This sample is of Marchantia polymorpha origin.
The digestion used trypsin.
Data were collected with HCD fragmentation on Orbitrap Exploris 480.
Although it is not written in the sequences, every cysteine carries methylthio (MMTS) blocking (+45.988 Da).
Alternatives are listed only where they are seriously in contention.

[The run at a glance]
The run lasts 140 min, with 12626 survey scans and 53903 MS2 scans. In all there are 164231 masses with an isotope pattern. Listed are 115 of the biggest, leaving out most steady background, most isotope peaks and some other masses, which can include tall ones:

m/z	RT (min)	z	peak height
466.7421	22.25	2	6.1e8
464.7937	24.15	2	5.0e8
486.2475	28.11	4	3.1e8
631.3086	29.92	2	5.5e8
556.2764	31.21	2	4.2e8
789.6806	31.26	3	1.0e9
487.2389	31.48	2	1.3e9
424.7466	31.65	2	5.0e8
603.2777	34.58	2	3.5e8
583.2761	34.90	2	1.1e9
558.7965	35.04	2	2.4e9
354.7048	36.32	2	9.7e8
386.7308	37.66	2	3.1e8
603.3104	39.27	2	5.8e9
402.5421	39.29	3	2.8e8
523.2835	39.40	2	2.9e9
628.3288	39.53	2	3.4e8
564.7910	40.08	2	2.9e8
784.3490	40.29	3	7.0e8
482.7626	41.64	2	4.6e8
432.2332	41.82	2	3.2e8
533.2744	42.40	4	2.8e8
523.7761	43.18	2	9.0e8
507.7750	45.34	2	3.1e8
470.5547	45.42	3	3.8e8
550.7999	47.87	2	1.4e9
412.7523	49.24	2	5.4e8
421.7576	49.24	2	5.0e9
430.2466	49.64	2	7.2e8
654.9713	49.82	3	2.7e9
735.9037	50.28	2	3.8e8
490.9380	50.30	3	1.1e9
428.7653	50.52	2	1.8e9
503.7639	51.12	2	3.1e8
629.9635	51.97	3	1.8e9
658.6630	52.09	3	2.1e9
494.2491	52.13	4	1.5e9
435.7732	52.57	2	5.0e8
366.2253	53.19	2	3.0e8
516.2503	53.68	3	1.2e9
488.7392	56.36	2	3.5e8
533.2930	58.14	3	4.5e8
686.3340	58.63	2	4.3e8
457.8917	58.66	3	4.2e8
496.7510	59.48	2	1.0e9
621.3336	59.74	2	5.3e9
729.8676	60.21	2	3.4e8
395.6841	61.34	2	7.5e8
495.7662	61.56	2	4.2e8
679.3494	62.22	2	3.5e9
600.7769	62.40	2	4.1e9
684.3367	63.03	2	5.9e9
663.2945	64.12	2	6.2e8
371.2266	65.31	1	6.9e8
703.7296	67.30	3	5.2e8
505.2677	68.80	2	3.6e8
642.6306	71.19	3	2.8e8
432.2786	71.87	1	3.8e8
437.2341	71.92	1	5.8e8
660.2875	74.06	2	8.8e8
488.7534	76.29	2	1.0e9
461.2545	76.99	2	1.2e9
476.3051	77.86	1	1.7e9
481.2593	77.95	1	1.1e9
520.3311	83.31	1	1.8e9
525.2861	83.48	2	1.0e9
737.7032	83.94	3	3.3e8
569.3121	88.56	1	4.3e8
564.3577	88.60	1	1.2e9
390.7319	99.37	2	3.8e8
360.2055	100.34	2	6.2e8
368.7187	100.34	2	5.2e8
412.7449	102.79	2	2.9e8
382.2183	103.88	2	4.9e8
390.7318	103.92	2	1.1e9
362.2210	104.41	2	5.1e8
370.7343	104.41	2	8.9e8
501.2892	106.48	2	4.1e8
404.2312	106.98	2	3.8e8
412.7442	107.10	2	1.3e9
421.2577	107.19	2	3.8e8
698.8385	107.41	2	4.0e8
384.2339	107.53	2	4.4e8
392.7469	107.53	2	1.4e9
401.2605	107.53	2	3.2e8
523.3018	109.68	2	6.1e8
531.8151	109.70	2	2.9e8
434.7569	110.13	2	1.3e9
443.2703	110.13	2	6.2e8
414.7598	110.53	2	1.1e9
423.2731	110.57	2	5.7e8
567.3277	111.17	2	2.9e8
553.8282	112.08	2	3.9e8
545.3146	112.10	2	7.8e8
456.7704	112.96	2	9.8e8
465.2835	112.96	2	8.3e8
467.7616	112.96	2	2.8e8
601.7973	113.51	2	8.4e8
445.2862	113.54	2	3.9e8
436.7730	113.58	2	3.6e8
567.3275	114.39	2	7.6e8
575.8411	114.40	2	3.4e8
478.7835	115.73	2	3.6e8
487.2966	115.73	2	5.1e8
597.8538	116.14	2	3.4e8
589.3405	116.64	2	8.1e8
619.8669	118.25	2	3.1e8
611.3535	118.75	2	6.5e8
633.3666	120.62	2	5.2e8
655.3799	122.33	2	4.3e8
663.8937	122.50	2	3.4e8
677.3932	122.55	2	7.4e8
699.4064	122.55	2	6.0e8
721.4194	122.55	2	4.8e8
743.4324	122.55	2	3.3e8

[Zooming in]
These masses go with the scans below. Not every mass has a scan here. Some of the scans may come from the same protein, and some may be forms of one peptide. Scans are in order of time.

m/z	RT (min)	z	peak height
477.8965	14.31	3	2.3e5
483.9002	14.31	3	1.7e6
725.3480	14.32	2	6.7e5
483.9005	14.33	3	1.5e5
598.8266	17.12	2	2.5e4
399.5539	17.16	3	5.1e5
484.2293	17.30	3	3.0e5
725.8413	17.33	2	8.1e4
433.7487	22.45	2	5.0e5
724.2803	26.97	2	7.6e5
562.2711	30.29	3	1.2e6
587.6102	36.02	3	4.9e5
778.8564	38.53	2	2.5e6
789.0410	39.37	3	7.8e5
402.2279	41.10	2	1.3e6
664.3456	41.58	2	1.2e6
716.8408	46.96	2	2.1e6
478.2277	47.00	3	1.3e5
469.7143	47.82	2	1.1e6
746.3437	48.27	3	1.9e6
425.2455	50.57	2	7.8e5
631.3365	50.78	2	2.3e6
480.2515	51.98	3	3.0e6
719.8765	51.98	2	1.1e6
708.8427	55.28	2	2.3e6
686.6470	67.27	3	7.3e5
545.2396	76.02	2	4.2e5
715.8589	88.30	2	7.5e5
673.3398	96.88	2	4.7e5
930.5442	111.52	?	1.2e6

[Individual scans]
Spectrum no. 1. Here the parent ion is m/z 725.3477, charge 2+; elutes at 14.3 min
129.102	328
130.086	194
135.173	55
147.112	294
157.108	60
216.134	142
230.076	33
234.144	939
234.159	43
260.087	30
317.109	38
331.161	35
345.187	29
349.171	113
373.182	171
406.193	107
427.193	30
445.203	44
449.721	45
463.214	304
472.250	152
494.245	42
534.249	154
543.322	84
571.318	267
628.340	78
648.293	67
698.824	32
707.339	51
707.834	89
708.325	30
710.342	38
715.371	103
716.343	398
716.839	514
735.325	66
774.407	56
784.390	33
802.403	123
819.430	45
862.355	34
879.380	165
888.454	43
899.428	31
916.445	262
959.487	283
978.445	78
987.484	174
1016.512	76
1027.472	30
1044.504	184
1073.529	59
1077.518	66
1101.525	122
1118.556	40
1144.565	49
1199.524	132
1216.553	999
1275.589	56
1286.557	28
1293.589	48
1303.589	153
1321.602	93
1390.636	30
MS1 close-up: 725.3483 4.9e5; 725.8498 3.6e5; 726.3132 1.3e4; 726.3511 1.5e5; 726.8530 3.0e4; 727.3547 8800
Best hit: RSEVVGSSNAGGDSK
Confidence in the match: very high, 99%
Protein: Eukaryotic translation initiation factor 4 gamma 2 (AXG93_2145s1300, A0A176VZX5)
Peak assignments:
1216.553,b13
234.144,y2
716.839,precursor-17(2+)
716.343,precursor-18(2+)
129.102,y1-18
463.214,y5
147.112,y1
959.487,a10
571.318,b5
916.445,b9
130.086,y1-17
1044.504,b11
987.484,b10
373.182,b3
879.380,y10
534.249,y6
1303.589,b14
472.250,b4
216.134,y2-18
1199.524,b13-17
802.403,b8
1101.525,b12
349.171,y3
406.193,y4
715.371,b7
543.322,a5
628.340,b6
978.445,y11
1016.512,a11
648.293,y7
735.325,y8
1077.518,y12
1073.529,a12
1275.589,y14-18
774.407,a8
1293.589,y14
449.721,b9-18(2+)
445.203,y5-18
888.454,a9
494.245,b10(2+)
317.109,internal GGDS
331.161,y3-18
862.355,y10-17
230.076,internal GGD
784.390,b8-18
899.428,b9-17
260.087,internal GDS
1027.472,b11-17
345.187,a3
1286.557,b14-17

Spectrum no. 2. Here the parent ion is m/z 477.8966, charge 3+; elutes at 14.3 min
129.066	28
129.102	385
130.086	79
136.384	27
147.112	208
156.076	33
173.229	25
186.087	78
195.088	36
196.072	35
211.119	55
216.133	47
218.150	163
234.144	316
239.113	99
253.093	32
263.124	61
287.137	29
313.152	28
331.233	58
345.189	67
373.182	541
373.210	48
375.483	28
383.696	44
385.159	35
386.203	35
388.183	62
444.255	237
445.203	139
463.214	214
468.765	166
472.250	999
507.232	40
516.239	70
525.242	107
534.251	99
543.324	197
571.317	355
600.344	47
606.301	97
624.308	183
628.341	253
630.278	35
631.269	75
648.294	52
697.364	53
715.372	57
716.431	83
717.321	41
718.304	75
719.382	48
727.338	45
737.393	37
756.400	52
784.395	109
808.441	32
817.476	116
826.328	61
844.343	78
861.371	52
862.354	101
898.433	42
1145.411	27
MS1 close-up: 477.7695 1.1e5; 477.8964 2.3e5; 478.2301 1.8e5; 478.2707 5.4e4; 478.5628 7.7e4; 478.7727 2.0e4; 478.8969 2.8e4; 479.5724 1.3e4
Relative to scan 1, this peptide measures about 18.01 Da lighter. Recurring here: that scan's b5, b6, b7, y1, y2, y5, y6 and y7. Moved by the same mass: scan 1's b8 to 784.395, b9 to 898.433, y8 to 717.321, y10 to 861.371.
Best hit: RSEVVGSS[-18.0106]NAGGDSK
Confidence in the match: high, 85%
Protein: Eukaryotic translation initiation factor 4 gamma 2 (AXG93_2145s1300, A0A176VZX5)
Peak assignments:
472.250,b4
373.182,b3
129.102,y1-18
571.317,b5
234.144,y2
628.341,b6
444.255,a4
463.214,y5
147.112,y1
543.324,a5
445.203,y5-18
784.395,b8
534.251,y6
130.086,y1-17
844.343,y10-17
186.087,internal NA
631.269,y7-17
516.239,y6-18
345.189,a3
388.183,y4-18
715.372,b7
697.364,b7-18
756.400,a8
648.294,y7
861.371,y10
216.133,y2-18
600.344,a6
383.696,b8-18(2+)
898.433,b9
717.321,y8
195.088,y4-17(2+)
630.278,y7-18
129.066,internal AG
313.152,internal VGSS[-18.0106]

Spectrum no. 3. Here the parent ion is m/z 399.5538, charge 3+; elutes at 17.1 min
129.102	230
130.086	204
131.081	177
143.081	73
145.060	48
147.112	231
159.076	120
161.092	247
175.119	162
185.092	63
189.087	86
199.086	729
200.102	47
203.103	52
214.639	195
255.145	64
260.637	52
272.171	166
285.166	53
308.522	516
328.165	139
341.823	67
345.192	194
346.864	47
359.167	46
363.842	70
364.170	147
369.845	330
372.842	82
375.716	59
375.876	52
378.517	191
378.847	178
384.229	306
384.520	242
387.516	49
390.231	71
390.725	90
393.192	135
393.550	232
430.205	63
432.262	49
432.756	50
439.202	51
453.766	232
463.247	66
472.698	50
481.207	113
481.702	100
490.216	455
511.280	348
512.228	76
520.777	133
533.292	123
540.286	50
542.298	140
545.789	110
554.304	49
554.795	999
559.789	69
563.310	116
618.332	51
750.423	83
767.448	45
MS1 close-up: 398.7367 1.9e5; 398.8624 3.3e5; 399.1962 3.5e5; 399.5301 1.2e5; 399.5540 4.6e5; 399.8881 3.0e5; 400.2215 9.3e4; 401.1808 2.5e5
Best hit: ASDRPLERPR
Confidence in the match: high, 90%
Protein: Eukaryotic translation initiation factor 4 gamma 2 (AXG93_2145s1300, A0A176VZX5)
Peak assignments:
554.795,y9-17(2+)
308.522,y7(3+)
511.280,y8-17(2+)
384.229,y6(2+)
453.766,y7-17(2+)
393.550,precursor-18(3+)
214.639,y3(2+)
131.081,a2
272.171,y2
175.119,y1
159.076,b2
563.310,y9(2+)
750.423,y6-17
463.247,b8(2+)
255.145,y2-17
430.205,b4
375.716,y6-17(2+)
375.876,y9(3+)
540.286,y4-17
554.304,y9-18(2+)
346.864,y8(3+)
359.167,internal SDR
767.448,y6

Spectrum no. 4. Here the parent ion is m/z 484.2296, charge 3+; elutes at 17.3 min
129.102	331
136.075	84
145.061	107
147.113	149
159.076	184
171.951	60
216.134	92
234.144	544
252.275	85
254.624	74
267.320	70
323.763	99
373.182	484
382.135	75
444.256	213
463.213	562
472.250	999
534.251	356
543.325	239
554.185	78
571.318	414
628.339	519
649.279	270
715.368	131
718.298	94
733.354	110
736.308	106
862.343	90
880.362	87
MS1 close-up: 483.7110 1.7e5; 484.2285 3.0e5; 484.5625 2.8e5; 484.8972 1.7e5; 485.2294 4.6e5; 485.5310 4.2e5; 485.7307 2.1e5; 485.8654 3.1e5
Relative to scan 1, the neutral mass is about 0.99 Da heavier. The peaks in common include that scan's b4, b5, b6, b7, y1, y2, y5 and y6. Moved by the same mass: that scan's y7 to 649.279, y8 to 736.308, y10 to 880.362.
Best hit: RSEVVGSSN[+0.9840]AGGDSK
Confidence in the match: very high, 99%
Protein: Eukaryotic translation initiation factor 4 gamma 2 (AXG93_2145s1300, A0A176VZX5)
Peak assignments:
472.250,b4
463.213,y5
234.144,y2
628.339,b6
373.182,b3
571.318,b5
534.251,y6
129.102,y1-18
649.279,y7
543.325,a5
444.256,a4
147.113,y1
715.368,b7
145.061,internal GS
736.308,y8
718.298,y8-18
216.134,y2-18
862.343,y10-18
880.362,y10

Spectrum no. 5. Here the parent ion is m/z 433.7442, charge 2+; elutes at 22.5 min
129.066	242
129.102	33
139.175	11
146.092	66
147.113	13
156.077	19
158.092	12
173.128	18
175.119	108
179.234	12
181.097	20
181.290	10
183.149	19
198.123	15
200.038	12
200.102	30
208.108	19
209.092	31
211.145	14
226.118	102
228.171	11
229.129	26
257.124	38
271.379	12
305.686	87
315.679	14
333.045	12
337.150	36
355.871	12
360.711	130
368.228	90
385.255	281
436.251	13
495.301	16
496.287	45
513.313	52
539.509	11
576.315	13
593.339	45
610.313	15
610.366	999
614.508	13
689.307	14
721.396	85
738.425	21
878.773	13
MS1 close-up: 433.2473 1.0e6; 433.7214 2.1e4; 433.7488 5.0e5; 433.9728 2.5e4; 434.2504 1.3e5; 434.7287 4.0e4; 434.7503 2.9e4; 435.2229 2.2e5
Best hit: GAQPQPIR
Confidence in the match: very high, 99%
Protein: Eukaryotic translation initiation factor 4 gamma 2 (AXG93_2145s1300, A0A176VZX5)
Peak assignments:
610.366,y5
385.255,y3
129.066,b2
175.119,y1
226.118,internal QP
368.228,y3-17
305.686,y5(2+)
721.396,y6-17
513.313,y4
593.339,y5-17
496.287,y4-17
257.124,b3
337.150,b4-17
200.102,internal AQ
229.129,a3
738.425,y6
183.149,internal PI-28
495.301,y4-18
198.123,internal QP-28
211.145,internal PI
158.092,y1-17

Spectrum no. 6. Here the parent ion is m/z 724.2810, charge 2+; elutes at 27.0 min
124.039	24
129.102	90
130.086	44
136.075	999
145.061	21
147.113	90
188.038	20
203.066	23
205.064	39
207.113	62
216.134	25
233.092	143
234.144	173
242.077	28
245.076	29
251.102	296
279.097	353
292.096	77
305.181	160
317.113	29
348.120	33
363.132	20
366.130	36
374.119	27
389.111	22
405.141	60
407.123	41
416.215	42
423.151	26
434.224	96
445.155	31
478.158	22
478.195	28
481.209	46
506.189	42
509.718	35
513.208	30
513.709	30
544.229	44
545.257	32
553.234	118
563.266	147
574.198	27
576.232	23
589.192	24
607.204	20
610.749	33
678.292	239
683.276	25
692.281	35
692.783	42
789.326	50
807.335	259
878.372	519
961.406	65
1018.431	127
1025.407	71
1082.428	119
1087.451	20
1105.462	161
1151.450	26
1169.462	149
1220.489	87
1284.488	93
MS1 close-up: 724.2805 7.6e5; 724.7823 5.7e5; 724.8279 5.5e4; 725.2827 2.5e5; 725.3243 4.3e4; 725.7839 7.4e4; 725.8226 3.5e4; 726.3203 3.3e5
Best hit: YDSGM[+15.9949]AEDEEASK
Confidence in the match: very high, 99%
Protein: Fungal lipase-like domain-containing protein (AXG93_4118s1090, A0A176W0S3)
Peak assignments:
136.075,imm(Y)
878.372,y8
279.097,b2
251.102,a2
807.335,y7
678.292,y6
234.144,y2
1105.462,y11-64
305.181,y3
1169.462,y11
563.266,y5
1018.431,y10-64
1082.428,y10
434.224,y4
1284.488,y12
129.102,y1-18
147.113,y1
1220.489,y12-64
292.096,internal SGM[+15.9949]
1025.407,y9
961.406,y9-64
405.141,b4-18
789.326,y7-18
481.209,y9-64(2+)
130.086,y1-17
692.783,precursor-64(2+) 13C
506.189,b5-64
416.215,y4-18
407.123,internal DSGM[+15.9949]
205.064,internal GM[+15.9949]
366.130,b3
692.281,precursor-64(2+)
348.120,b3-18
545.257,y5-18
445.155,internal AEDE
513.709,y9(2+) 13C
513.208,y9(2+)
245.076,internal ED
374.119,internal EDE
1151.450,y11-18
423.151,b4
216.134,y2-18
203.066,internal DS
576.232,y11-18(2+)
145.061,internal SG
363.132,internal SGM[+15.9949]A

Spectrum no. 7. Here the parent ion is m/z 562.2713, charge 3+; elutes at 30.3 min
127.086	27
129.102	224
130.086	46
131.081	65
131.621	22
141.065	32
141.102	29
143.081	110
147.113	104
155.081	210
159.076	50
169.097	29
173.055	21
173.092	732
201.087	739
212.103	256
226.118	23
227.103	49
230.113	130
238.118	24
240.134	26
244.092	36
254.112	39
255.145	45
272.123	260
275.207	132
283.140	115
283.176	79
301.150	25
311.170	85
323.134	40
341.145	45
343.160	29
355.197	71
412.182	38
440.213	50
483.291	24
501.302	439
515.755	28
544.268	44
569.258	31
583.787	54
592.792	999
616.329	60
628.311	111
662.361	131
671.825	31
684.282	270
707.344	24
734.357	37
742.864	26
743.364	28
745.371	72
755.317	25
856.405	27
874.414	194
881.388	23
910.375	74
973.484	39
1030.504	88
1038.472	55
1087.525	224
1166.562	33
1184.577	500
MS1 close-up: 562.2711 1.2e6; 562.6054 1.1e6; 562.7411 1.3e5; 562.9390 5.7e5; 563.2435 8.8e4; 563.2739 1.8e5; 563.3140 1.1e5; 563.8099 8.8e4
Best hit: AEAASAPGGVEEDPEKK
Confidence in the match: very high, 99%
Protein: valine--tRNA ligase (AXG93_1390s1080, A0A176W9S8)
Peak assignments:
592.792,y11(2+)
201.087,b2
173.092,a2
1184.577,y11
501.302,y4
272.123,b3
212.103,internal PGG
129.102,y1-18
1087.525,y10
155.081,internal PG
874.414,y7
275.207,y2
230.113,internal AAS
283.140,internal APGG
628.311,y12(2+)
143.081,internal AA
147.113,y1
1030.504,y9
311.170,internal PGGV
745.371,y6
355.197,internal PEK
131.081,internal AS-28
616.329,y5
583.787,y11-18(2+)
159.076,internal AS
440.213,internal PGGVE
227.103,internal PE
130.086,y1-17
544.268,y10(2+)
254.112,b3-18
973.484,y8
412.182,b5-18
734.357,y15-17(2+)
1166.562,y11-18
141.065,internal AS-18
671.825,y13(2+)
569.258,internal PGGVEE
169.097,internal AP
141.102,internal AP-28
343.160,b4
515.755,y9(2+)
743.364,y15(2+) 13C
127.086,internal PG-28
856.405,y7-18
742.864,y15(2+)
301.150,internal AASA
707.344,y14(2+)
483.291,y4-18
226.118,internal APG

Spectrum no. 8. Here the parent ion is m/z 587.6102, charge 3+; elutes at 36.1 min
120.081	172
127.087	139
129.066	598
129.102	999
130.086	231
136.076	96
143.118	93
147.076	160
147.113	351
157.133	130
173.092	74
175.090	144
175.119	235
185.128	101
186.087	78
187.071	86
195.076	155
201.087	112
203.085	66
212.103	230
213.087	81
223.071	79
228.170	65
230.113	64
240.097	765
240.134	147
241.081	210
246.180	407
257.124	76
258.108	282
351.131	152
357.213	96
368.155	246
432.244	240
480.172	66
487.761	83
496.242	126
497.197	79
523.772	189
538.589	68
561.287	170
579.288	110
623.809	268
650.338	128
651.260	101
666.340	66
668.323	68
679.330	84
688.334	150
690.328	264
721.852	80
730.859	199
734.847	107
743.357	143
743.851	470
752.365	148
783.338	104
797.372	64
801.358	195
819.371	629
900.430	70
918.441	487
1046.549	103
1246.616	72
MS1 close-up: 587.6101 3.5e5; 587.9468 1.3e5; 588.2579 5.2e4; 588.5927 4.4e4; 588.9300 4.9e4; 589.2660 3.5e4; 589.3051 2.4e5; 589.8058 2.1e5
Best hit: EQQEAEKVEEEGEVK
Confidence in the match: very high, 99%
Protein: Eukaryotic translation initiation factor 4 gamma 2 (AXG93_2145s1300, A0A176VZX5)
Peak assignments:
129.102,y1-18
240.097,b2-18
819.371,y7
918.441,y8
743.851,y13-17(2+)
246.180,y2
147.113,y1
258.108,b2
623.809,y11(2+)
690.328,y6
368.155,b3-18
432.244,y4
130.086,y1-17
241.081,b2-17
801.358,y7-18
523.772,y9(2+)
561.287,y5
688.334,y12(2+)
752.365,y13(2+)
743.357,y13-18(2+)
201.087,internal EA
579.288,y10-18(2+)
357.213,y3-18
187.071,internal EG
679.330,y12-18(2+)
497.197,b4-18
257.124,internal QQ
173.092,internal EA-28
1246.616,y11
900.430,y8-18
228.170,y2-18
230.113,a2

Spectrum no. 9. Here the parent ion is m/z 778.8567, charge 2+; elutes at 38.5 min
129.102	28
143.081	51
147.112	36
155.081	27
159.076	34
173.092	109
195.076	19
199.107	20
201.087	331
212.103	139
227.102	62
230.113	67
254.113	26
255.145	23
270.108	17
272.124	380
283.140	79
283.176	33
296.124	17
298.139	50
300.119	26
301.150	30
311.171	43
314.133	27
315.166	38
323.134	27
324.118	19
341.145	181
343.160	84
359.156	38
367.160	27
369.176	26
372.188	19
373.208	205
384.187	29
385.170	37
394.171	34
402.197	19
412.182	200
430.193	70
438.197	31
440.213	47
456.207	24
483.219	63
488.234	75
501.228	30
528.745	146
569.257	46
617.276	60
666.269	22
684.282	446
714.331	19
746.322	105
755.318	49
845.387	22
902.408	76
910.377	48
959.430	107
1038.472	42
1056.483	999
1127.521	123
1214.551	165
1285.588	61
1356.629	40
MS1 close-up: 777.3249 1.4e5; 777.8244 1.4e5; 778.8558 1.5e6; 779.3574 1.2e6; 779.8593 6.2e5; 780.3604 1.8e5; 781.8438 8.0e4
Compared with scan 7, this peptide measures about 128.09 Da lighter. The peaks in common include that scan's b2, b3, b4 and y1. Moved by the same mass: scan 7's y4 to 373.208 (y3 here), y5 to 488.234 (y4 here), y6 to 617.276 (y5 here), y7 to 746.322 (y6 here), y8 to 845.387 (y7 here).
Best hit: AEAASAPGGVEEDPEK
Confidence in the match: very high, 99%
Protein: valine--tRNA ligase (AXG93_1390s1080, A0A176W9S8)
Peak assignments:
1056.483,y10
272.124,b3
201.087,b2
373.208,y3
412.182,b5-18
1214.551,y12
528.745,y10(2+)
212.103,internal PGG
1127.521,y11
173.092,a2
959.430,y9
746.322,y6
343.160,b4
283.140,internal APGG
902.408,y8
488.234,y4
430.193,b5
230.113,internal AAS
483.219,b6-18
227.102,internal PE
1285.588,y13
617.276,y5
143.081,internal AA
440.213,internal PGGVE
569.257,internal PGGVEE
311.171,internal PGGV
1038.472,y10-18
1356.629,y14
315.166,a4
359.156,internal EAAS
147.112,y1
159.076,internal AS
501.228,b6
301.150,internal AASA
129.102,y1-18
155.081,internal PG
254.113,b3-18
845.387,y7
199.107,internal PE-28
402.197,a5

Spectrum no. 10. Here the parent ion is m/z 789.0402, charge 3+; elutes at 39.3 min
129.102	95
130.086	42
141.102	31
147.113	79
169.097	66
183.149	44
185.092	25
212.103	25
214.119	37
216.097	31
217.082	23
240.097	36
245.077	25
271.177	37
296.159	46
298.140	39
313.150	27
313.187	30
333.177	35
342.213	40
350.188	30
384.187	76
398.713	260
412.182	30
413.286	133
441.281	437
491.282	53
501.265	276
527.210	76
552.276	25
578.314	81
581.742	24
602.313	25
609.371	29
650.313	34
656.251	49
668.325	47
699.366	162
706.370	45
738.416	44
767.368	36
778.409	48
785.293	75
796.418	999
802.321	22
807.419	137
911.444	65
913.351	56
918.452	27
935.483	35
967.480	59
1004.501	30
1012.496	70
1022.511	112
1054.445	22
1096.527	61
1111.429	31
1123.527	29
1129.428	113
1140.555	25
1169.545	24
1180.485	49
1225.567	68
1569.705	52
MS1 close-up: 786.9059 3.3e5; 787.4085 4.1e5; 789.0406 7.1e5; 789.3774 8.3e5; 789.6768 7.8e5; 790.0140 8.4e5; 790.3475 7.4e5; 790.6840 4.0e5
Best hit: KAAAVPAENDEEQTDPPTPAGEK
Confidence in the match: very high, 99%
Protein: valine--tRNA ligase (AXG93_1390s1080, A0A176W9S8)
Peak assignments:
796.418,y8
441.281,b5
501.265,y5
398.713,y8(2+)
699.366,y7
413.286,a5
129.102,y1-18
147.113,y1
527.210,internal PAEND
1012.496,y10
1225.567,b12
169.097,internal PA
911.444,y9
1096.527,b11
967.480,b10
1569.705,b15
656.251,internal PAENDE
778.409,y8-18
296.159,internal PPT
738.416,b8
130.086,y1-17
342.213,b4
298.140,internal PAE
214.119,internal AAA
271.177,b3
333.177,y3
141.102,internal PA-28
313.187,internal AAAV
350.188,y7(2+)
412.182,internal PAEN
609.371,b7
1123.527,y11-17
602.313,y6
245.077,internal DE
1140.555,y11
217.082,internal TD

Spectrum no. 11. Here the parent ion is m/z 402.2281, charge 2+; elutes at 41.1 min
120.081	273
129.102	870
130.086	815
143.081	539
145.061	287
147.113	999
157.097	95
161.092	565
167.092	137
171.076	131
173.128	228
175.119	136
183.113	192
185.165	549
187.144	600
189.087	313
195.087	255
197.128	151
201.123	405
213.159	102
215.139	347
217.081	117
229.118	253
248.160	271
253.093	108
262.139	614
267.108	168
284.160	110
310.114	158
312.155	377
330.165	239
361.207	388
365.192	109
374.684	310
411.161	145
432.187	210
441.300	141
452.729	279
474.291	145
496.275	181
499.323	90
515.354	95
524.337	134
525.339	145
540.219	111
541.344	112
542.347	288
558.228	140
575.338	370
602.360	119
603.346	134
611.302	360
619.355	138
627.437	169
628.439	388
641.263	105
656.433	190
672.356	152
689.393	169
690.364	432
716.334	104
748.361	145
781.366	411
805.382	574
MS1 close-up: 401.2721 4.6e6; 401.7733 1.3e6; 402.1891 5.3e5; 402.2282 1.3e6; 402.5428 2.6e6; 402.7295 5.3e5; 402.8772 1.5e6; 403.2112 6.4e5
Best hit: LDTLVDK
Confidence in the match: high, 95%
Protein: Uncharacterized protein (Mp_5g07670, A0AAF6BFZ8)
Peak assignments:
147.113,y1
129.102,y1-18
130.086,y1-17
262.139,y2
690.364,y6
201.123,a2
361.207,y3
312.155,b3-18
575.338,y5
229.118,b2
330.165,b3
672.356,y6-18
474.291,y4
Another precursor seems to contribute: STLVGHDTFTK (3+), giving b2 189.087, y2 248.160, y4 496.275, y5 611.302, y6 748.361, y7 805.382

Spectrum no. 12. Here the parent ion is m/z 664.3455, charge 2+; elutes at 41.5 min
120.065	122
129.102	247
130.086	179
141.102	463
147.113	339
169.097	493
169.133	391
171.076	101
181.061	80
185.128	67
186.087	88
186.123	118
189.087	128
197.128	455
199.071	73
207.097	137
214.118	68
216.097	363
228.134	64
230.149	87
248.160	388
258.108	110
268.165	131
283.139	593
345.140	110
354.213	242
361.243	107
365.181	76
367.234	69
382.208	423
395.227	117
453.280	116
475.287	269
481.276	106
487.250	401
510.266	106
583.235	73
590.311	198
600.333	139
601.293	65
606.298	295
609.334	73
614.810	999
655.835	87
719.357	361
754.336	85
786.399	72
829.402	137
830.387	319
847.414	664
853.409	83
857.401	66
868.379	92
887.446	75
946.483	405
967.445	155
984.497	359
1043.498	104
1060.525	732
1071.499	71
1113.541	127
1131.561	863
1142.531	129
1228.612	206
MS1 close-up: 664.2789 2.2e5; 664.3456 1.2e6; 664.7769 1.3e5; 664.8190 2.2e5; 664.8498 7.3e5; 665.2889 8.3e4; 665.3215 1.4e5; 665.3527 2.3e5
Best hit: VPANVQEDNLTK
Confidence in the match: very high, 99%
Protein: valine--tRNA ligase (AXG93_1390s1080, A0A176W9S8)
Peak assignments:
614.810,y11(2+)
1131.561,y10
1060.525,y9
847.414,y7
283.139,internal PAN
169.097,internal PA
141.102,internal PA-28
197.128,b2
382.208,b4
946.483,y8
169.133,a2
248.160,y2
719.357,y6
147.113,y1
830.387,y7-17
606.298,y11-17(2+)
475.287,y4
129.102,y1-18
354.213,a4
1228.612,y11
590.311,y5
130.086,y1-17
967.445,b9
829.402,y7-18
268.165,b3
1113.541,y10-18
186.123,internal NV-28
453.280,a5
258.108,internal QE
361.243,y3
481.276,b5
510.266,internal PANVQ
1043.498,y9-17
186.087,internal AN
655.835,precursor-17(2+)
230.149,y2-18
853.409,b8
365.181,b4-17
609.334,b6
214.118,internal NV
228.134,internal VQ

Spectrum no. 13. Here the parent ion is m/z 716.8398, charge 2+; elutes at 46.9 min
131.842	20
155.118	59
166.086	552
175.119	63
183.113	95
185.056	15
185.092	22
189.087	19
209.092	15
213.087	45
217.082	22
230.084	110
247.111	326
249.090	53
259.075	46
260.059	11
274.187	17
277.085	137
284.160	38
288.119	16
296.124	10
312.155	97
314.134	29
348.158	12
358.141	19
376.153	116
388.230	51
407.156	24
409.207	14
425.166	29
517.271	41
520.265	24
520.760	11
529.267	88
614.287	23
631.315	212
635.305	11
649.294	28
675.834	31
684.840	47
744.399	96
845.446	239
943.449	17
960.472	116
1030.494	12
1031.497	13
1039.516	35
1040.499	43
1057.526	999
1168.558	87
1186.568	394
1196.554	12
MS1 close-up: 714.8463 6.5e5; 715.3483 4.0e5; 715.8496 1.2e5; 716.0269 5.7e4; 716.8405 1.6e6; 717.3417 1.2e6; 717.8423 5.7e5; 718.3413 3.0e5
Best hit: VM[+15.9949]EPDTINENVR
Confidence in the match: very high, 99%
Protein: Aminotransferase class I/classII large domain-containing protein (AXG93_4689s1670, A0A176WKI5)
Peak assignments:
1057.526,y9
1186.568,y10
247.111,b2
845.446,y7
631.315,y5
277.085,internal M[+15.9949]E
960.472,y8
376.153,b3
312.155,b3-64
744.399,y6
183.113,b2-64
529.267,y9(2+)
1168.558,y10-18
175.119,y1
249.090,internal M[+15.9949]E-28
388.230,y3
684.840,precursor-64(2+)
259.075,internal M[+15.9949]E-18
213.087,internal PD
1040.499,y9-17
517.271,y4
1039.516,y9-18
314.134,internal PDT
520.265,y9-18(2+)
614.287,y5-17
185.092,internal PD-28
217.082,internal DT
189.087,internal DT-28
358.141,b3-18
943.449,y8-17
274.187,y2
409.207,b4-64
348.158,a3
296.124,internal PDT-18

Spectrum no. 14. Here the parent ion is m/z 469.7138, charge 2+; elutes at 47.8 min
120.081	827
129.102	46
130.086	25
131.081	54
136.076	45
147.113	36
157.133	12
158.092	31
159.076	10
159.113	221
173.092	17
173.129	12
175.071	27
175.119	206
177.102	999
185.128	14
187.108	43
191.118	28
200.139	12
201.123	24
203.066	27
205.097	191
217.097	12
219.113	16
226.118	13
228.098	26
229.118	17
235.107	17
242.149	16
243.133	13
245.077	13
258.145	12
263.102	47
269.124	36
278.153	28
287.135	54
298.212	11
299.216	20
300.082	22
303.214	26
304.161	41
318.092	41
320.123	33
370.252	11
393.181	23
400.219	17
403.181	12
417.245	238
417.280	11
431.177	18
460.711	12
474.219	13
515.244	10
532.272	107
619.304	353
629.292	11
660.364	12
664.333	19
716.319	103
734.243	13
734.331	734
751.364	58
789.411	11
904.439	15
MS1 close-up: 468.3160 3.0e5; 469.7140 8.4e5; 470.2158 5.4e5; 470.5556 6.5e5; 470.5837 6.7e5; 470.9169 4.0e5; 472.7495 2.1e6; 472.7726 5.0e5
Best hit: GFDSDIER
Confidence in the match: very high, 99%
Protein: CAAX prenyl protease 2/Lysostaphin resistance protein A-like domain-containing protein (AXG93_1502s1150, A0A176WFF5)
Peak assignments:
177.102,a2
120.081,imm(F)
734.331,y6
619.304,y5
417.245,y3
175.119,y1
205.097,b2
532.272,y4
716.319,y6-18
287.135,y2-17
263.102,internal FD
318.092,internal DSD
304.161,y2
320.123,b3
158.092,y1-17
203.066,internal DS
175.071,internal DS-28
201.123,internal DI-28
300.082,internal DSD-18
431.177,internal DSDI
400.219,y3-17
235.107,internal FD-28
229.118,internal DI
243.133,internal IE
460.711,precursor-18(2+)
515.244,y4-17

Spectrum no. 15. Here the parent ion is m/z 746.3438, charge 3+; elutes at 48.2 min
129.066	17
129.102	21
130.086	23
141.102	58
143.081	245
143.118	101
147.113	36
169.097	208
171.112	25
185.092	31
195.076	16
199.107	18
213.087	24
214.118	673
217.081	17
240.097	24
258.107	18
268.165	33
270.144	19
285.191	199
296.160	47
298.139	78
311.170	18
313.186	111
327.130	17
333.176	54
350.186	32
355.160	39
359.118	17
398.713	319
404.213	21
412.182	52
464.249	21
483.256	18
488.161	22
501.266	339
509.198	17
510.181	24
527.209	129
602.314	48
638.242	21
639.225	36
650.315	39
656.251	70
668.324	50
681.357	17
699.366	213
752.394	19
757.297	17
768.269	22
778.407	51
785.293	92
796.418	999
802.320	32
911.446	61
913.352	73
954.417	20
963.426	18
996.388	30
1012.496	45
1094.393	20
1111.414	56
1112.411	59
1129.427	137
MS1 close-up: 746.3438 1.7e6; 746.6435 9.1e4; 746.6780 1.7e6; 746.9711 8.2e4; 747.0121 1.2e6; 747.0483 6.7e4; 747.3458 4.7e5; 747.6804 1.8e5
Relative to scan 10, this peptide measures about 128.09 Da lighter. Shared peaks include that scan's y5, y6, y7, y7(2+), y8, y8(2+), y9 and y10. Shifted by that mass: scan 10's b4 to 214.118 (b3 here), b5 to 313.186 (b4 here).
Best hit: AAAVPAENDEEQTDPPTPAGEK
Confidence in the match: very high, 99%
Protein: valine--tRNA ligase (AXG93_1390s1080, A0A176W9S8)
Peak assignments:
796.418,y8
214.118,b3
501.266,y5
398.713,y8(2+)
143.081,b2
699.366,y7
169.097,internal PA
285.191,a4
527.209,internal PAEND
313.186,b4
143.118,internal AV-28
298.139,internal PAE
656.251,internal PAENDE
911.446,y9
141.102,internal PA-28
333.176,y3
412.182,internal PAEN
778.407,y8-18
602.314,y6
296.160,internal PPT
1012.496,y10
355.160,internal PAGE
147.113,y1
268.165,internal AVP
350.186,y7(2+)
185.092,internal DP-28
171.112,internal AV
240.097,internal EQ-18
213.087,internal DP
130.086,y1-17
488.161,internal ENDE
404.213,y4
464.249,internal PPTPA
129.102,y1-18
954.417,y18-17(2+)
270.144,internal TPA
258.107,internal EQ
483.256,y5-18
199.107,internal PT
681.357,y7-18
217.081,internal TD
129.066,internal AG
359.118,internal END

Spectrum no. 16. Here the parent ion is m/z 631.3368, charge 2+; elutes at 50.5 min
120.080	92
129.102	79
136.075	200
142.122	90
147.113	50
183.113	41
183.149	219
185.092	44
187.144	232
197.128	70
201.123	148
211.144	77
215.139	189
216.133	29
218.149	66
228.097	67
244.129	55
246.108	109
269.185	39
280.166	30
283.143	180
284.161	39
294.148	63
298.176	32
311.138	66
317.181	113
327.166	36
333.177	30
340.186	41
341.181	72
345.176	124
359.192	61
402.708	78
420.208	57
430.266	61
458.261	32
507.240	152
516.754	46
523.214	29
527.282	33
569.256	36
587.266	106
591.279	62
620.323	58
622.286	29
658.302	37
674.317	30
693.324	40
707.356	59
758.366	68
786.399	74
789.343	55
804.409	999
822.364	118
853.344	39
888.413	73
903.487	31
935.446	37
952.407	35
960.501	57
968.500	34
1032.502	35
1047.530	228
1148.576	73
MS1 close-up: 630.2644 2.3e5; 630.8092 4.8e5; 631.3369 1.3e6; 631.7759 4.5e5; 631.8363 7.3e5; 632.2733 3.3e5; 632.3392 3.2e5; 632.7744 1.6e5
Best hit: ITSGVPSISSDAK
Confidence in the match: very high, 99%
Protein: Eukaryotic translation initiation factor 4 gamma 2 (AXG93_2145s1300, A0A176VZX5)
Peak assignments:
804.409,y8
187.144,a2
1047.530,y11
215.139,b2
507.240,y5
201.123,y2-17
345.176,y7-18(2+)
246.108,internal TSG
587.266,internal PSISSD
129.102,y1-18
402.708,y8(2+)
786.399,y8-18
1148.576,y12
341.181,b4-18
197.128,b2-18
228.097,internal TSG-18
218.149,y2
359.192,b4
430.266,a5
707.356,y7
620.323,y6
960.501,y10
420.208,y4
244.129,internal SGV
147.113,y1
185.092,internal PS
284.161,b3-18
298.176,internal PSI
458.261,b5
280.166,internal PSI-18
333.177,y3

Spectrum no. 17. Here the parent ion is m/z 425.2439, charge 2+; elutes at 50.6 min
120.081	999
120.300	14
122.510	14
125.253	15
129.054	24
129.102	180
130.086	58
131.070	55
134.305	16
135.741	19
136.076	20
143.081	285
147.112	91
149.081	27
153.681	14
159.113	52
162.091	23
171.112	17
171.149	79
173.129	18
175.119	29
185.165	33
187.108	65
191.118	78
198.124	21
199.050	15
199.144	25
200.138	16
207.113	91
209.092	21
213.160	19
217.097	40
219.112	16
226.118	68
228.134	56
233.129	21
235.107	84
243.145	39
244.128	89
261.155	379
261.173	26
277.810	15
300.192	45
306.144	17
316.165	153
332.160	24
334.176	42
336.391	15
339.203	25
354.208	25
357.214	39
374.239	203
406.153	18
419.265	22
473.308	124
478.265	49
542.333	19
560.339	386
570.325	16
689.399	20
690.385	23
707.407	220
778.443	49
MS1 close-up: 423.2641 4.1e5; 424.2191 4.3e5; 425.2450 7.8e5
Best hit: AAFSVINK
Confidence in the match: very high, 99%
Protein: Uncharacterized protein (Mp_5g07670, A0AAF6BFZ8)
Peak assignments:
120.081,imm(F)
560.339,y5
261.155,y2
143.081,b2
707.407,y6
374.239,y3
129.102,y1-18
316.165,internal FSV-18
473.308,y4
207.113,internal FS-28
147.112,y1
244.128,y2-17
235.107,internal FS
191.118,internal AF-28
187.108,internal SV
130.086,y1-17
228.134,internal IN
159.113,internal SV-28
778.443,y7
300.192,internal SVI
334.176,internal FSV
217.097,internal FS-18
357.214,y3-17
243.145,y2-18
185.165,internal VI-28
354.208,y6(2+)
690.385,y6-17
689.399,y6-18
213.160,internal VI
542.333,y5-18
306.144,internal AFS
219.112,internal AF
200.138,internal IN-28

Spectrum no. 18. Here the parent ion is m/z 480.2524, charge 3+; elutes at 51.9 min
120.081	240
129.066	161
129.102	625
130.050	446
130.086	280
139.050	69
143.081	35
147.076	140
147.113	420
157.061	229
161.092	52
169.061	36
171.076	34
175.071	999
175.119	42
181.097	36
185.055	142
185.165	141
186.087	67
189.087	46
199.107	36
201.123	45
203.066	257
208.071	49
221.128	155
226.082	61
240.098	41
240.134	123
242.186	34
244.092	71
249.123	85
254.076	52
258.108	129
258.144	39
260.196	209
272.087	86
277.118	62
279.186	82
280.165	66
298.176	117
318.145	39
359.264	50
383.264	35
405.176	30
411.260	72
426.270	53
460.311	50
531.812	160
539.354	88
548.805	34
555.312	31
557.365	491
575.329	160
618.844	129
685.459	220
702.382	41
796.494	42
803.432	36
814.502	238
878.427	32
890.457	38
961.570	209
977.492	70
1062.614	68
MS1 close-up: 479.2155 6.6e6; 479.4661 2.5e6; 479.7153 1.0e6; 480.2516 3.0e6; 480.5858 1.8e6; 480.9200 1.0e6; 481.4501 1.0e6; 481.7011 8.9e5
Best hit: DSSSTFEKPTVLK
Confidence in the match: very high, 99%
Protein: Eukaryotic translation initiation factor 4 gamma 2 (AXG93_2145s1300, A0A176VZX5)
Peak assignments:
175.071,a2
129.102,y1-18
557.365,y5
147.113,y1
130.086,y1-17
203.066,b2
120.081,imm(F)
814.502,y7
685.459,y6
961.570,y8
260.196,y2
531.812,y9(2+)
575.329,y10(2+)
221.128,internal TF-28
185.055,b2-18
618.844,y11(2+)
240.134,internal EK-18
298.176,internal PTV
539.354,y5-18
272.087,b3-18
249.123,internal TF
279.186,y5(2+)
411.260,internal PTVL
1062.614,y9
280.165,internal PTV-18
277.118,internal FE
426.270,internal KPTV
161.092,internal ST-28
460.311,y4
359.264,y3
189.087,internal ST
201.123,internal TV
796.494,y7-18
258.144,internal EK
199.107,internal PT
181.097,internal PT-18
171.076,internal ST-18
242.186,y2-18

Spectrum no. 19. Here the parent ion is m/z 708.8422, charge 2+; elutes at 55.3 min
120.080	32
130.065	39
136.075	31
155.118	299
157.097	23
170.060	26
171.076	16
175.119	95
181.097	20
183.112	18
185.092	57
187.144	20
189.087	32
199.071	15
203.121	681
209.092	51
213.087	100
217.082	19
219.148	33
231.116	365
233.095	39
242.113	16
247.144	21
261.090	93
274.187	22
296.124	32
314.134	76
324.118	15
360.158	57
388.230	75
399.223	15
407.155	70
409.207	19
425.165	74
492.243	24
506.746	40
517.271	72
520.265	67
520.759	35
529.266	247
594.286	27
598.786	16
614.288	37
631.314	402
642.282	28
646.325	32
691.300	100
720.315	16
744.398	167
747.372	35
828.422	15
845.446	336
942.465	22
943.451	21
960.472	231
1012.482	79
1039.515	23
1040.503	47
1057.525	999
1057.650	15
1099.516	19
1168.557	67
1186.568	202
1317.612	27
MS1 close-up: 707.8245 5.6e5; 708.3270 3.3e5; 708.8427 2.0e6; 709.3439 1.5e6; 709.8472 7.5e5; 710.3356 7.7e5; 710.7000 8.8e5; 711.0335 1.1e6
Relative to scan 13, this peptide measures about 16.00 Da lighter. The peaks in common include scan 13's y4, y5, y6, y7, y8, y9, y9(2+) and y10. Moved by the same mass: scan 13's b2 to 231.116, b3 to 360.158.
Best hit: VMEPDTINENVR
Confidence in the match: very high, 99%
Protein: Aminotransferase class I/classII large domain-containing protein (AXG93_4689s1670, A0A176WKI5)
Peak assignments:
1057.525,y9
203.121,a2
631.314,y5
231.116,b2
845.446,y7
529.266,y9(2+)
960.472,y8
1186.568,y10
744.398,y6
213.087,internal PD
175.119,y1
261.090,internal ME
314.134,internal PDT
388.230,y3
517.271,y4
1168.557,y10-18
520.265,y9-18(2+)
185.092,internal PD-28
360.158,b3
1040.503,y9-17
233.095,internal ME-28
614.288,y5-17
296.124,internal PDT-18
189.087,internal DT-28
1317.612,y11
1039.515,y9-18
942.465,y8-18
274.187,y2
943.451,y8-17
217.082,internal DT
828.422,y7-17
199.071,internal DT-18

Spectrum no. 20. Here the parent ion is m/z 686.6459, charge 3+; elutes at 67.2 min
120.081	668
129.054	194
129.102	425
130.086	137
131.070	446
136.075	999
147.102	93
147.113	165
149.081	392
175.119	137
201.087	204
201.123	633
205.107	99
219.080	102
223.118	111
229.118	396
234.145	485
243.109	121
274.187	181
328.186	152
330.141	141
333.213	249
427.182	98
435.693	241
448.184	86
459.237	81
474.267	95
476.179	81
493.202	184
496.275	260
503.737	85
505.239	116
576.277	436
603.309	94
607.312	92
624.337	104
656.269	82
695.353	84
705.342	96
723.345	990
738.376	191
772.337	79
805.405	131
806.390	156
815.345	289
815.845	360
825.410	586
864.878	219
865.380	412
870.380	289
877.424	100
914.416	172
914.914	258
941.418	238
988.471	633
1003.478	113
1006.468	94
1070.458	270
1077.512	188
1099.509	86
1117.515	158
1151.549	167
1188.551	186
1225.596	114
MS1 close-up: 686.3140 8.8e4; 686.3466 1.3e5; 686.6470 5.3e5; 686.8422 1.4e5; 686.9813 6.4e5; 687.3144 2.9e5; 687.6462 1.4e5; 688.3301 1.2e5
Best hit: KFNDAFM[+15.9949]AEYSNQYVSK
Confidence in the match: very high, 99%
Protein: Aminotransferase class I/classII large domain-containing protein (AXG93_4689s1670, A0A176WKI5)
Peak assignments:
136.075,imm(Y)
723.345,b6
120.081,imm(F)
988.471,y8
825.410,y7
234.145,y2
576.277,b5
129.102,y1-18
870.380,b7
1070.458,b9
496.275,y4
333.213,y3
435.693,b7(2+)
941.418,b8
201.087,internal AE
738.376,y6
1188.551,y10
493.202,internal YSNQ
147.113,y1
1117.515,y9
330.141,internal SNQ
130.086,y1-17
243.109,internal NQ
505.239,b4
624.337,y5
219.080,internal M[+15.9949]A
877.424,b8-64
427.182,b7-17(2+)
1006.468,b9-64
607.312,y5-17
448.184,internal FNDA
1099.509,y9-18
695.353,a6

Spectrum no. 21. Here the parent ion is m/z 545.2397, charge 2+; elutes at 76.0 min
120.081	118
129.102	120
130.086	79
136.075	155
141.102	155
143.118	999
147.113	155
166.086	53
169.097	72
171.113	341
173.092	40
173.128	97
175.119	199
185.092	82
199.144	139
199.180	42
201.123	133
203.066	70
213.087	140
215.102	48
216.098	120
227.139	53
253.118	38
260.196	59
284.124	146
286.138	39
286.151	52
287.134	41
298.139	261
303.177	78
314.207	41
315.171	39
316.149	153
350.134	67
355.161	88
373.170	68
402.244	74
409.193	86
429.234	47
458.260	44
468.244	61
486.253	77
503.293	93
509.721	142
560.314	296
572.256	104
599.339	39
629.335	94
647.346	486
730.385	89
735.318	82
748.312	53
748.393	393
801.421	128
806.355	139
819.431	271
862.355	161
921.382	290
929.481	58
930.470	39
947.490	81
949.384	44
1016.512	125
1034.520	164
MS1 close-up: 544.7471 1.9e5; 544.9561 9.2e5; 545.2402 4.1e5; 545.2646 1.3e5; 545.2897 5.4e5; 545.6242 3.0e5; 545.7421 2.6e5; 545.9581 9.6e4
Best hit: APDAYYCLK
Confidence in the match: very high, 99%
Protein: Aminotransferase class I/classII large domain-containing protein (AXG93_4689s1670, A0A176WKI5)
Peak assignments:
921.382,y7
141.102,a2
136.075,imm(Y)
147.113,y1
284.124,b3
509.721,y8(2+)
806.355,y6
129.102,y1-18
572.256,y4
355.161,b4
409.193,y3
735.318,y5
130.086,y1-17
169.097,b2
350.134,internal DAY
260.196,y2
Another precursor seems to contribute: AVDSLLSQATSGTVQR (3+), giving b2 171.113, y1 175.119, b3 286.138, y2 303.177, b4 373.170, y3 402.244, b5 486.253, y4 503.293, y5 560.314, b6 599.339, y6 647.346, y7 748.393, y8 819.431, y9 947.490, y10 1034.520

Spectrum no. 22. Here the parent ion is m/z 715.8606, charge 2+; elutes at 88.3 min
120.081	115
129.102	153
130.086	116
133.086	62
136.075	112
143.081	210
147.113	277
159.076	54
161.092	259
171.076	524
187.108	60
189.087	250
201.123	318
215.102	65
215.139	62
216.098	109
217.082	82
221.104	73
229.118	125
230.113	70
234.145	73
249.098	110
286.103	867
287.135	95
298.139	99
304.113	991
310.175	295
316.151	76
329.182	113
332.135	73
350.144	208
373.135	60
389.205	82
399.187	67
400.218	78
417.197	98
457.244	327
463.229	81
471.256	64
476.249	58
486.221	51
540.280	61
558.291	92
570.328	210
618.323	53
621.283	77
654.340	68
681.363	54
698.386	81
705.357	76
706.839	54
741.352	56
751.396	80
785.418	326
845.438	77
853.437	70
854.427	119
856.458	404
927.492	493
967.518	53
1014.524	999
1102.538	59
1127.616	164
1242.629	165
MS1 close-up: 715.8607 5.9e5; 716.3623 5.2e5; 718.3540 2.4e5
Best hit: STDLSAASQLFYK
Confidence in the match: very high, 99%
Protein: Uncharacterized protein (Mp_5g07670, A0AAF6BFZ8)
Peak assignments:
1014.524,y9
304.113,b3
286.103,b3-18
171.076,b2-18
927.492,y8
856.458,y7
457.244,y3
785.418,y6
201.123,internal LS
310.175,y2
147.113,y1
161.092,a2
189.087,b2
570.328,y4
143.081,internal AA
1242.629,y11
1127.616,y10
129.102,y1-18
229.118,internal DL
130.086,y1-17
120.081,imm(F)
329.182,internal SQL
136.075,imm(Y)
216.098,internal SQ
298.139,internal DLS-18
417.197,b4
287.135,internal ASQ
389.205,a4
217.082,internal TD
698.386,y5
400.218,internal ASQL
316.151,internal DLS
230.113,internal SAA
399.187,b4-18
476.249,internal SQLF
681.363,y5-17
159.076,internal SA
486.221,b5-18

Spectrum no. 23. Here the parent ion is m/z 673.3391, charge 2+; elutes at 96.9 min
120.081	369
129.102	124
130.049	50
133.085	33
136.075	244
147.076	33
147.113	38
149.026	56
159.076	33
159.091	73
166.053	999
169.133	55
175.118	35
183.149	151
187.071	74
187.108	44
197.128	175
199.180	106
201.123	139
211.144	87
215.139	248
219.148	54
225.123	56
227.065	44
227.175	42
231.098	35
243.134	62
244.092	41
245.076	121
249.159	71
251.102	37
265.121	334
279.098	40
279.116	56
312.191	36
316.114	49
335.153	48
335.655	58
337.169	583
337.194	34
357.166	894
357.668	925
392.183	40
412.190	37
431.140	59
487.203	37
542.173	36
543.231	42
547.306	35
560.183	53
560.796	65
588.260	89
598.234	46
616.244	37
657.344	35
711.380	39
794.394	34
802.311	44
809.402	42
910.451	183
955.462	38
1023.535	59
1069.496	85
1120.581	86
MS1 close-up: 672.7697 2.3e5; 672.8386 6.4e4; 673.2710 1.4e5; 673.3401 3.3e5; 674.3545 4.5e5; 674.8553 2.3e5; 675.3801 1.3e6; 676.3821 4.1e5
Best hit: no confident match

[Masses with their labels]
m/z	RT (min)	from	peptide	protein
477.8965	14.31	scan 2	RSEVVGSS[-18.0106]NAGGDSK	Eukaryotic translation initiation factor 4 gamma 2 (A0A176VZX5)
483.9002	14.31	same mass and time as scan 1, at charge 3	RSEVVGSSNAGGDSK	Eukaryotic translation initiation factor 4 gamma 2 (A0A176VZX5)
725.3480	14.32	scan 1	RSEVVGSSNAGGDSK	Eukaryotic translation initiation factor 4 gamma 2 (A0A176VZX5)
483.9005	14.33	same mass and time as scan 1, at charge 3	RSEVVGSSNAGGDSK	Eukaryotic translation initiation factor 4 gamma 2 (A0A176VZX5)
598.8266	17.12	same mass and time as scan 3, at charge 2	ASDRPLERPR	Eukaryotic translation initiation factor 4 gamma 2 (A0A176VZX5)
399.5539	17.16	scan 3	ASDRPLERPR	Eukaryotic translation initiation factor 4 gamma 2 (A0A176VZX5)
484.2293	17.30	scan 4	RSEVVGSSN[+0.9840]AGGDSK	Eukaryotic translation initiation factor 4 gamma 2 (A0A176VZX5)
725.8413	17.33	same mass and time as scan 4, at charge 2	RSEVVGSSN[+0.9840]AGGDSK	Eukaryotic translation initiation factor 4 gamma 2 (A0A176VZX5)
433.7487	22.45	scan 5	GAQPQPIR	Eukaryotic translation initiation factor 4 gamma 2 (A0A176VZX5)
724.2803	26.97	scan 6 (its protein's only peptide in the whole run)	YDSGM[+15.9949]AEDEEASK	Fungal lipase-like domain-containing protein (A0A176W0S3) (rests on one peptide)
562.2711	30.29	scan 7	AEAASAPGGVEEDPEKK	valine--tRNA ligase (A0A176W9S8)
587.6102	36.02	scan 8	EQQEAEKVEEEGEVK	Eukaryotic translation initiation factor 4 gamma 2 (A0A176VZX5)
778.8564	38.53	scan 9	AEAASAPGGVEEDPEK	valine--tRNA ligase (A0A176W9S8)
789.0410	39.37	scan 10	KAAAVPAENDEEQTDPPTPAGEK	valine--tRNA ligase (A0A176W9S8)
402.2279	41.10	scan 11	LDTLVDK	Uncharacterized protein (A0AAF6BFZ8)
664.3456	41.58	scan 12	VPANVQEDNLTK	valine--tRNA ligase (A0A176W9S8)
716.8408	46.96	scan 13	VM[+15.9949]EPDTINENVR	Aminotransferase class I/classII large domain-containing protein (A0A176WKI5)
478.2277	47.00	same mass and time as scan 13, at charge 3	VM[+15.9949]EPDTINENVR	Aminotransferase class I/classII large domain-containing protein (A0A176WKI5)
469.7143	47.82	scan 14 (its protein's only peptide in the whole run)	GFDSDIER	CAAX prenyl protease 2/Lysostaphin resistance protein A-like domain-containing protein (A0A176WFF5) (rests on one peptide)
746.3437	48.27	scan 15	AAAVPAENDEEQTDPPTPAGEK	valine--tRNA ligase (A0A176W9S8)
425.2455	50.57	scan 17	AAFSVINK	Uncharacterized protein (A0AAF6BFZ8)
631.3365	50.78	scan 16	ITSGVPSISSDAK	Eukaryotic translation initiation factor 4 gamma 2 (A0A176VZX5)
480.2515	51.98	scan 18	DSSSTFEKPTVLK	Eukaryotic translation initiation factor 4 gamma 2 (A0A176VZX5)
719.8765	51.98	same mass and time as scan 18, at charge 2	DSSSTFEKPTVLK	Eukaryotic translation initiation factor 4 gamma 2 (A0A176VZX5)
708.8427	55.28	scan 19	VMEPDTINENVR	Aminotransferase class I/classII large domain-containing protein (A0A176WKI5)
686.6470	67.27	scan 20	KFNDAFM[+15.9949]AEYSNQYVSK	Aminotransferase class I/classII large domain-containing protein (A0A176WKI5)
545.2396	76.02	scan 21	APDAYYCLK	Aminotransferase class I/classII large domain-containing protein (A0A176WKI5)
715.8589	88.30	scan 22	STDLSAASQLFYK	Uncharacterized protein (A0AAF6BFZ8)
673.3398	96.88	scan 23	unassigned	-
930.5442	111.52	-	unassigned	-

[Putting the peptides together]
- Scans 1, 2, 3, 4, 5, 8, 16 and 18: 6 peptides of Eukaryotic translation initiation factor 4 gamma 2 (AXG93_2145s1300, A0A176VZX5). These scans cover residues 1475-1489, 1491-1503, 1519-1531, 1862-1876, 2071-2078 and 2215-2224 of its 2629 residues.
- Scans 7, 9, 10, 12 and 15: 5 peptides of valine--tRNA ligase (AXG93_1390s1080, A0A176W9S8). These scans cover residues 9-25, 70-92 and 1030-1041 of its 1065 residues.
- Scans 11, 17 and 22: 3 peptides of Uncharacterized protein (Mp_5g07670, A0AAF6BFZ8). These scans cover residues 91-98 and 169-188 of its 200 residues.
- Scans 13, 19, 20 and 21: 3 peptides of Aminotransferase class I/classII large domain-containing protein (AXG93_4689s1670, A0A176WKI5). These scans cover residues 6-17, 412-420 and 464-480 of its 481 residues.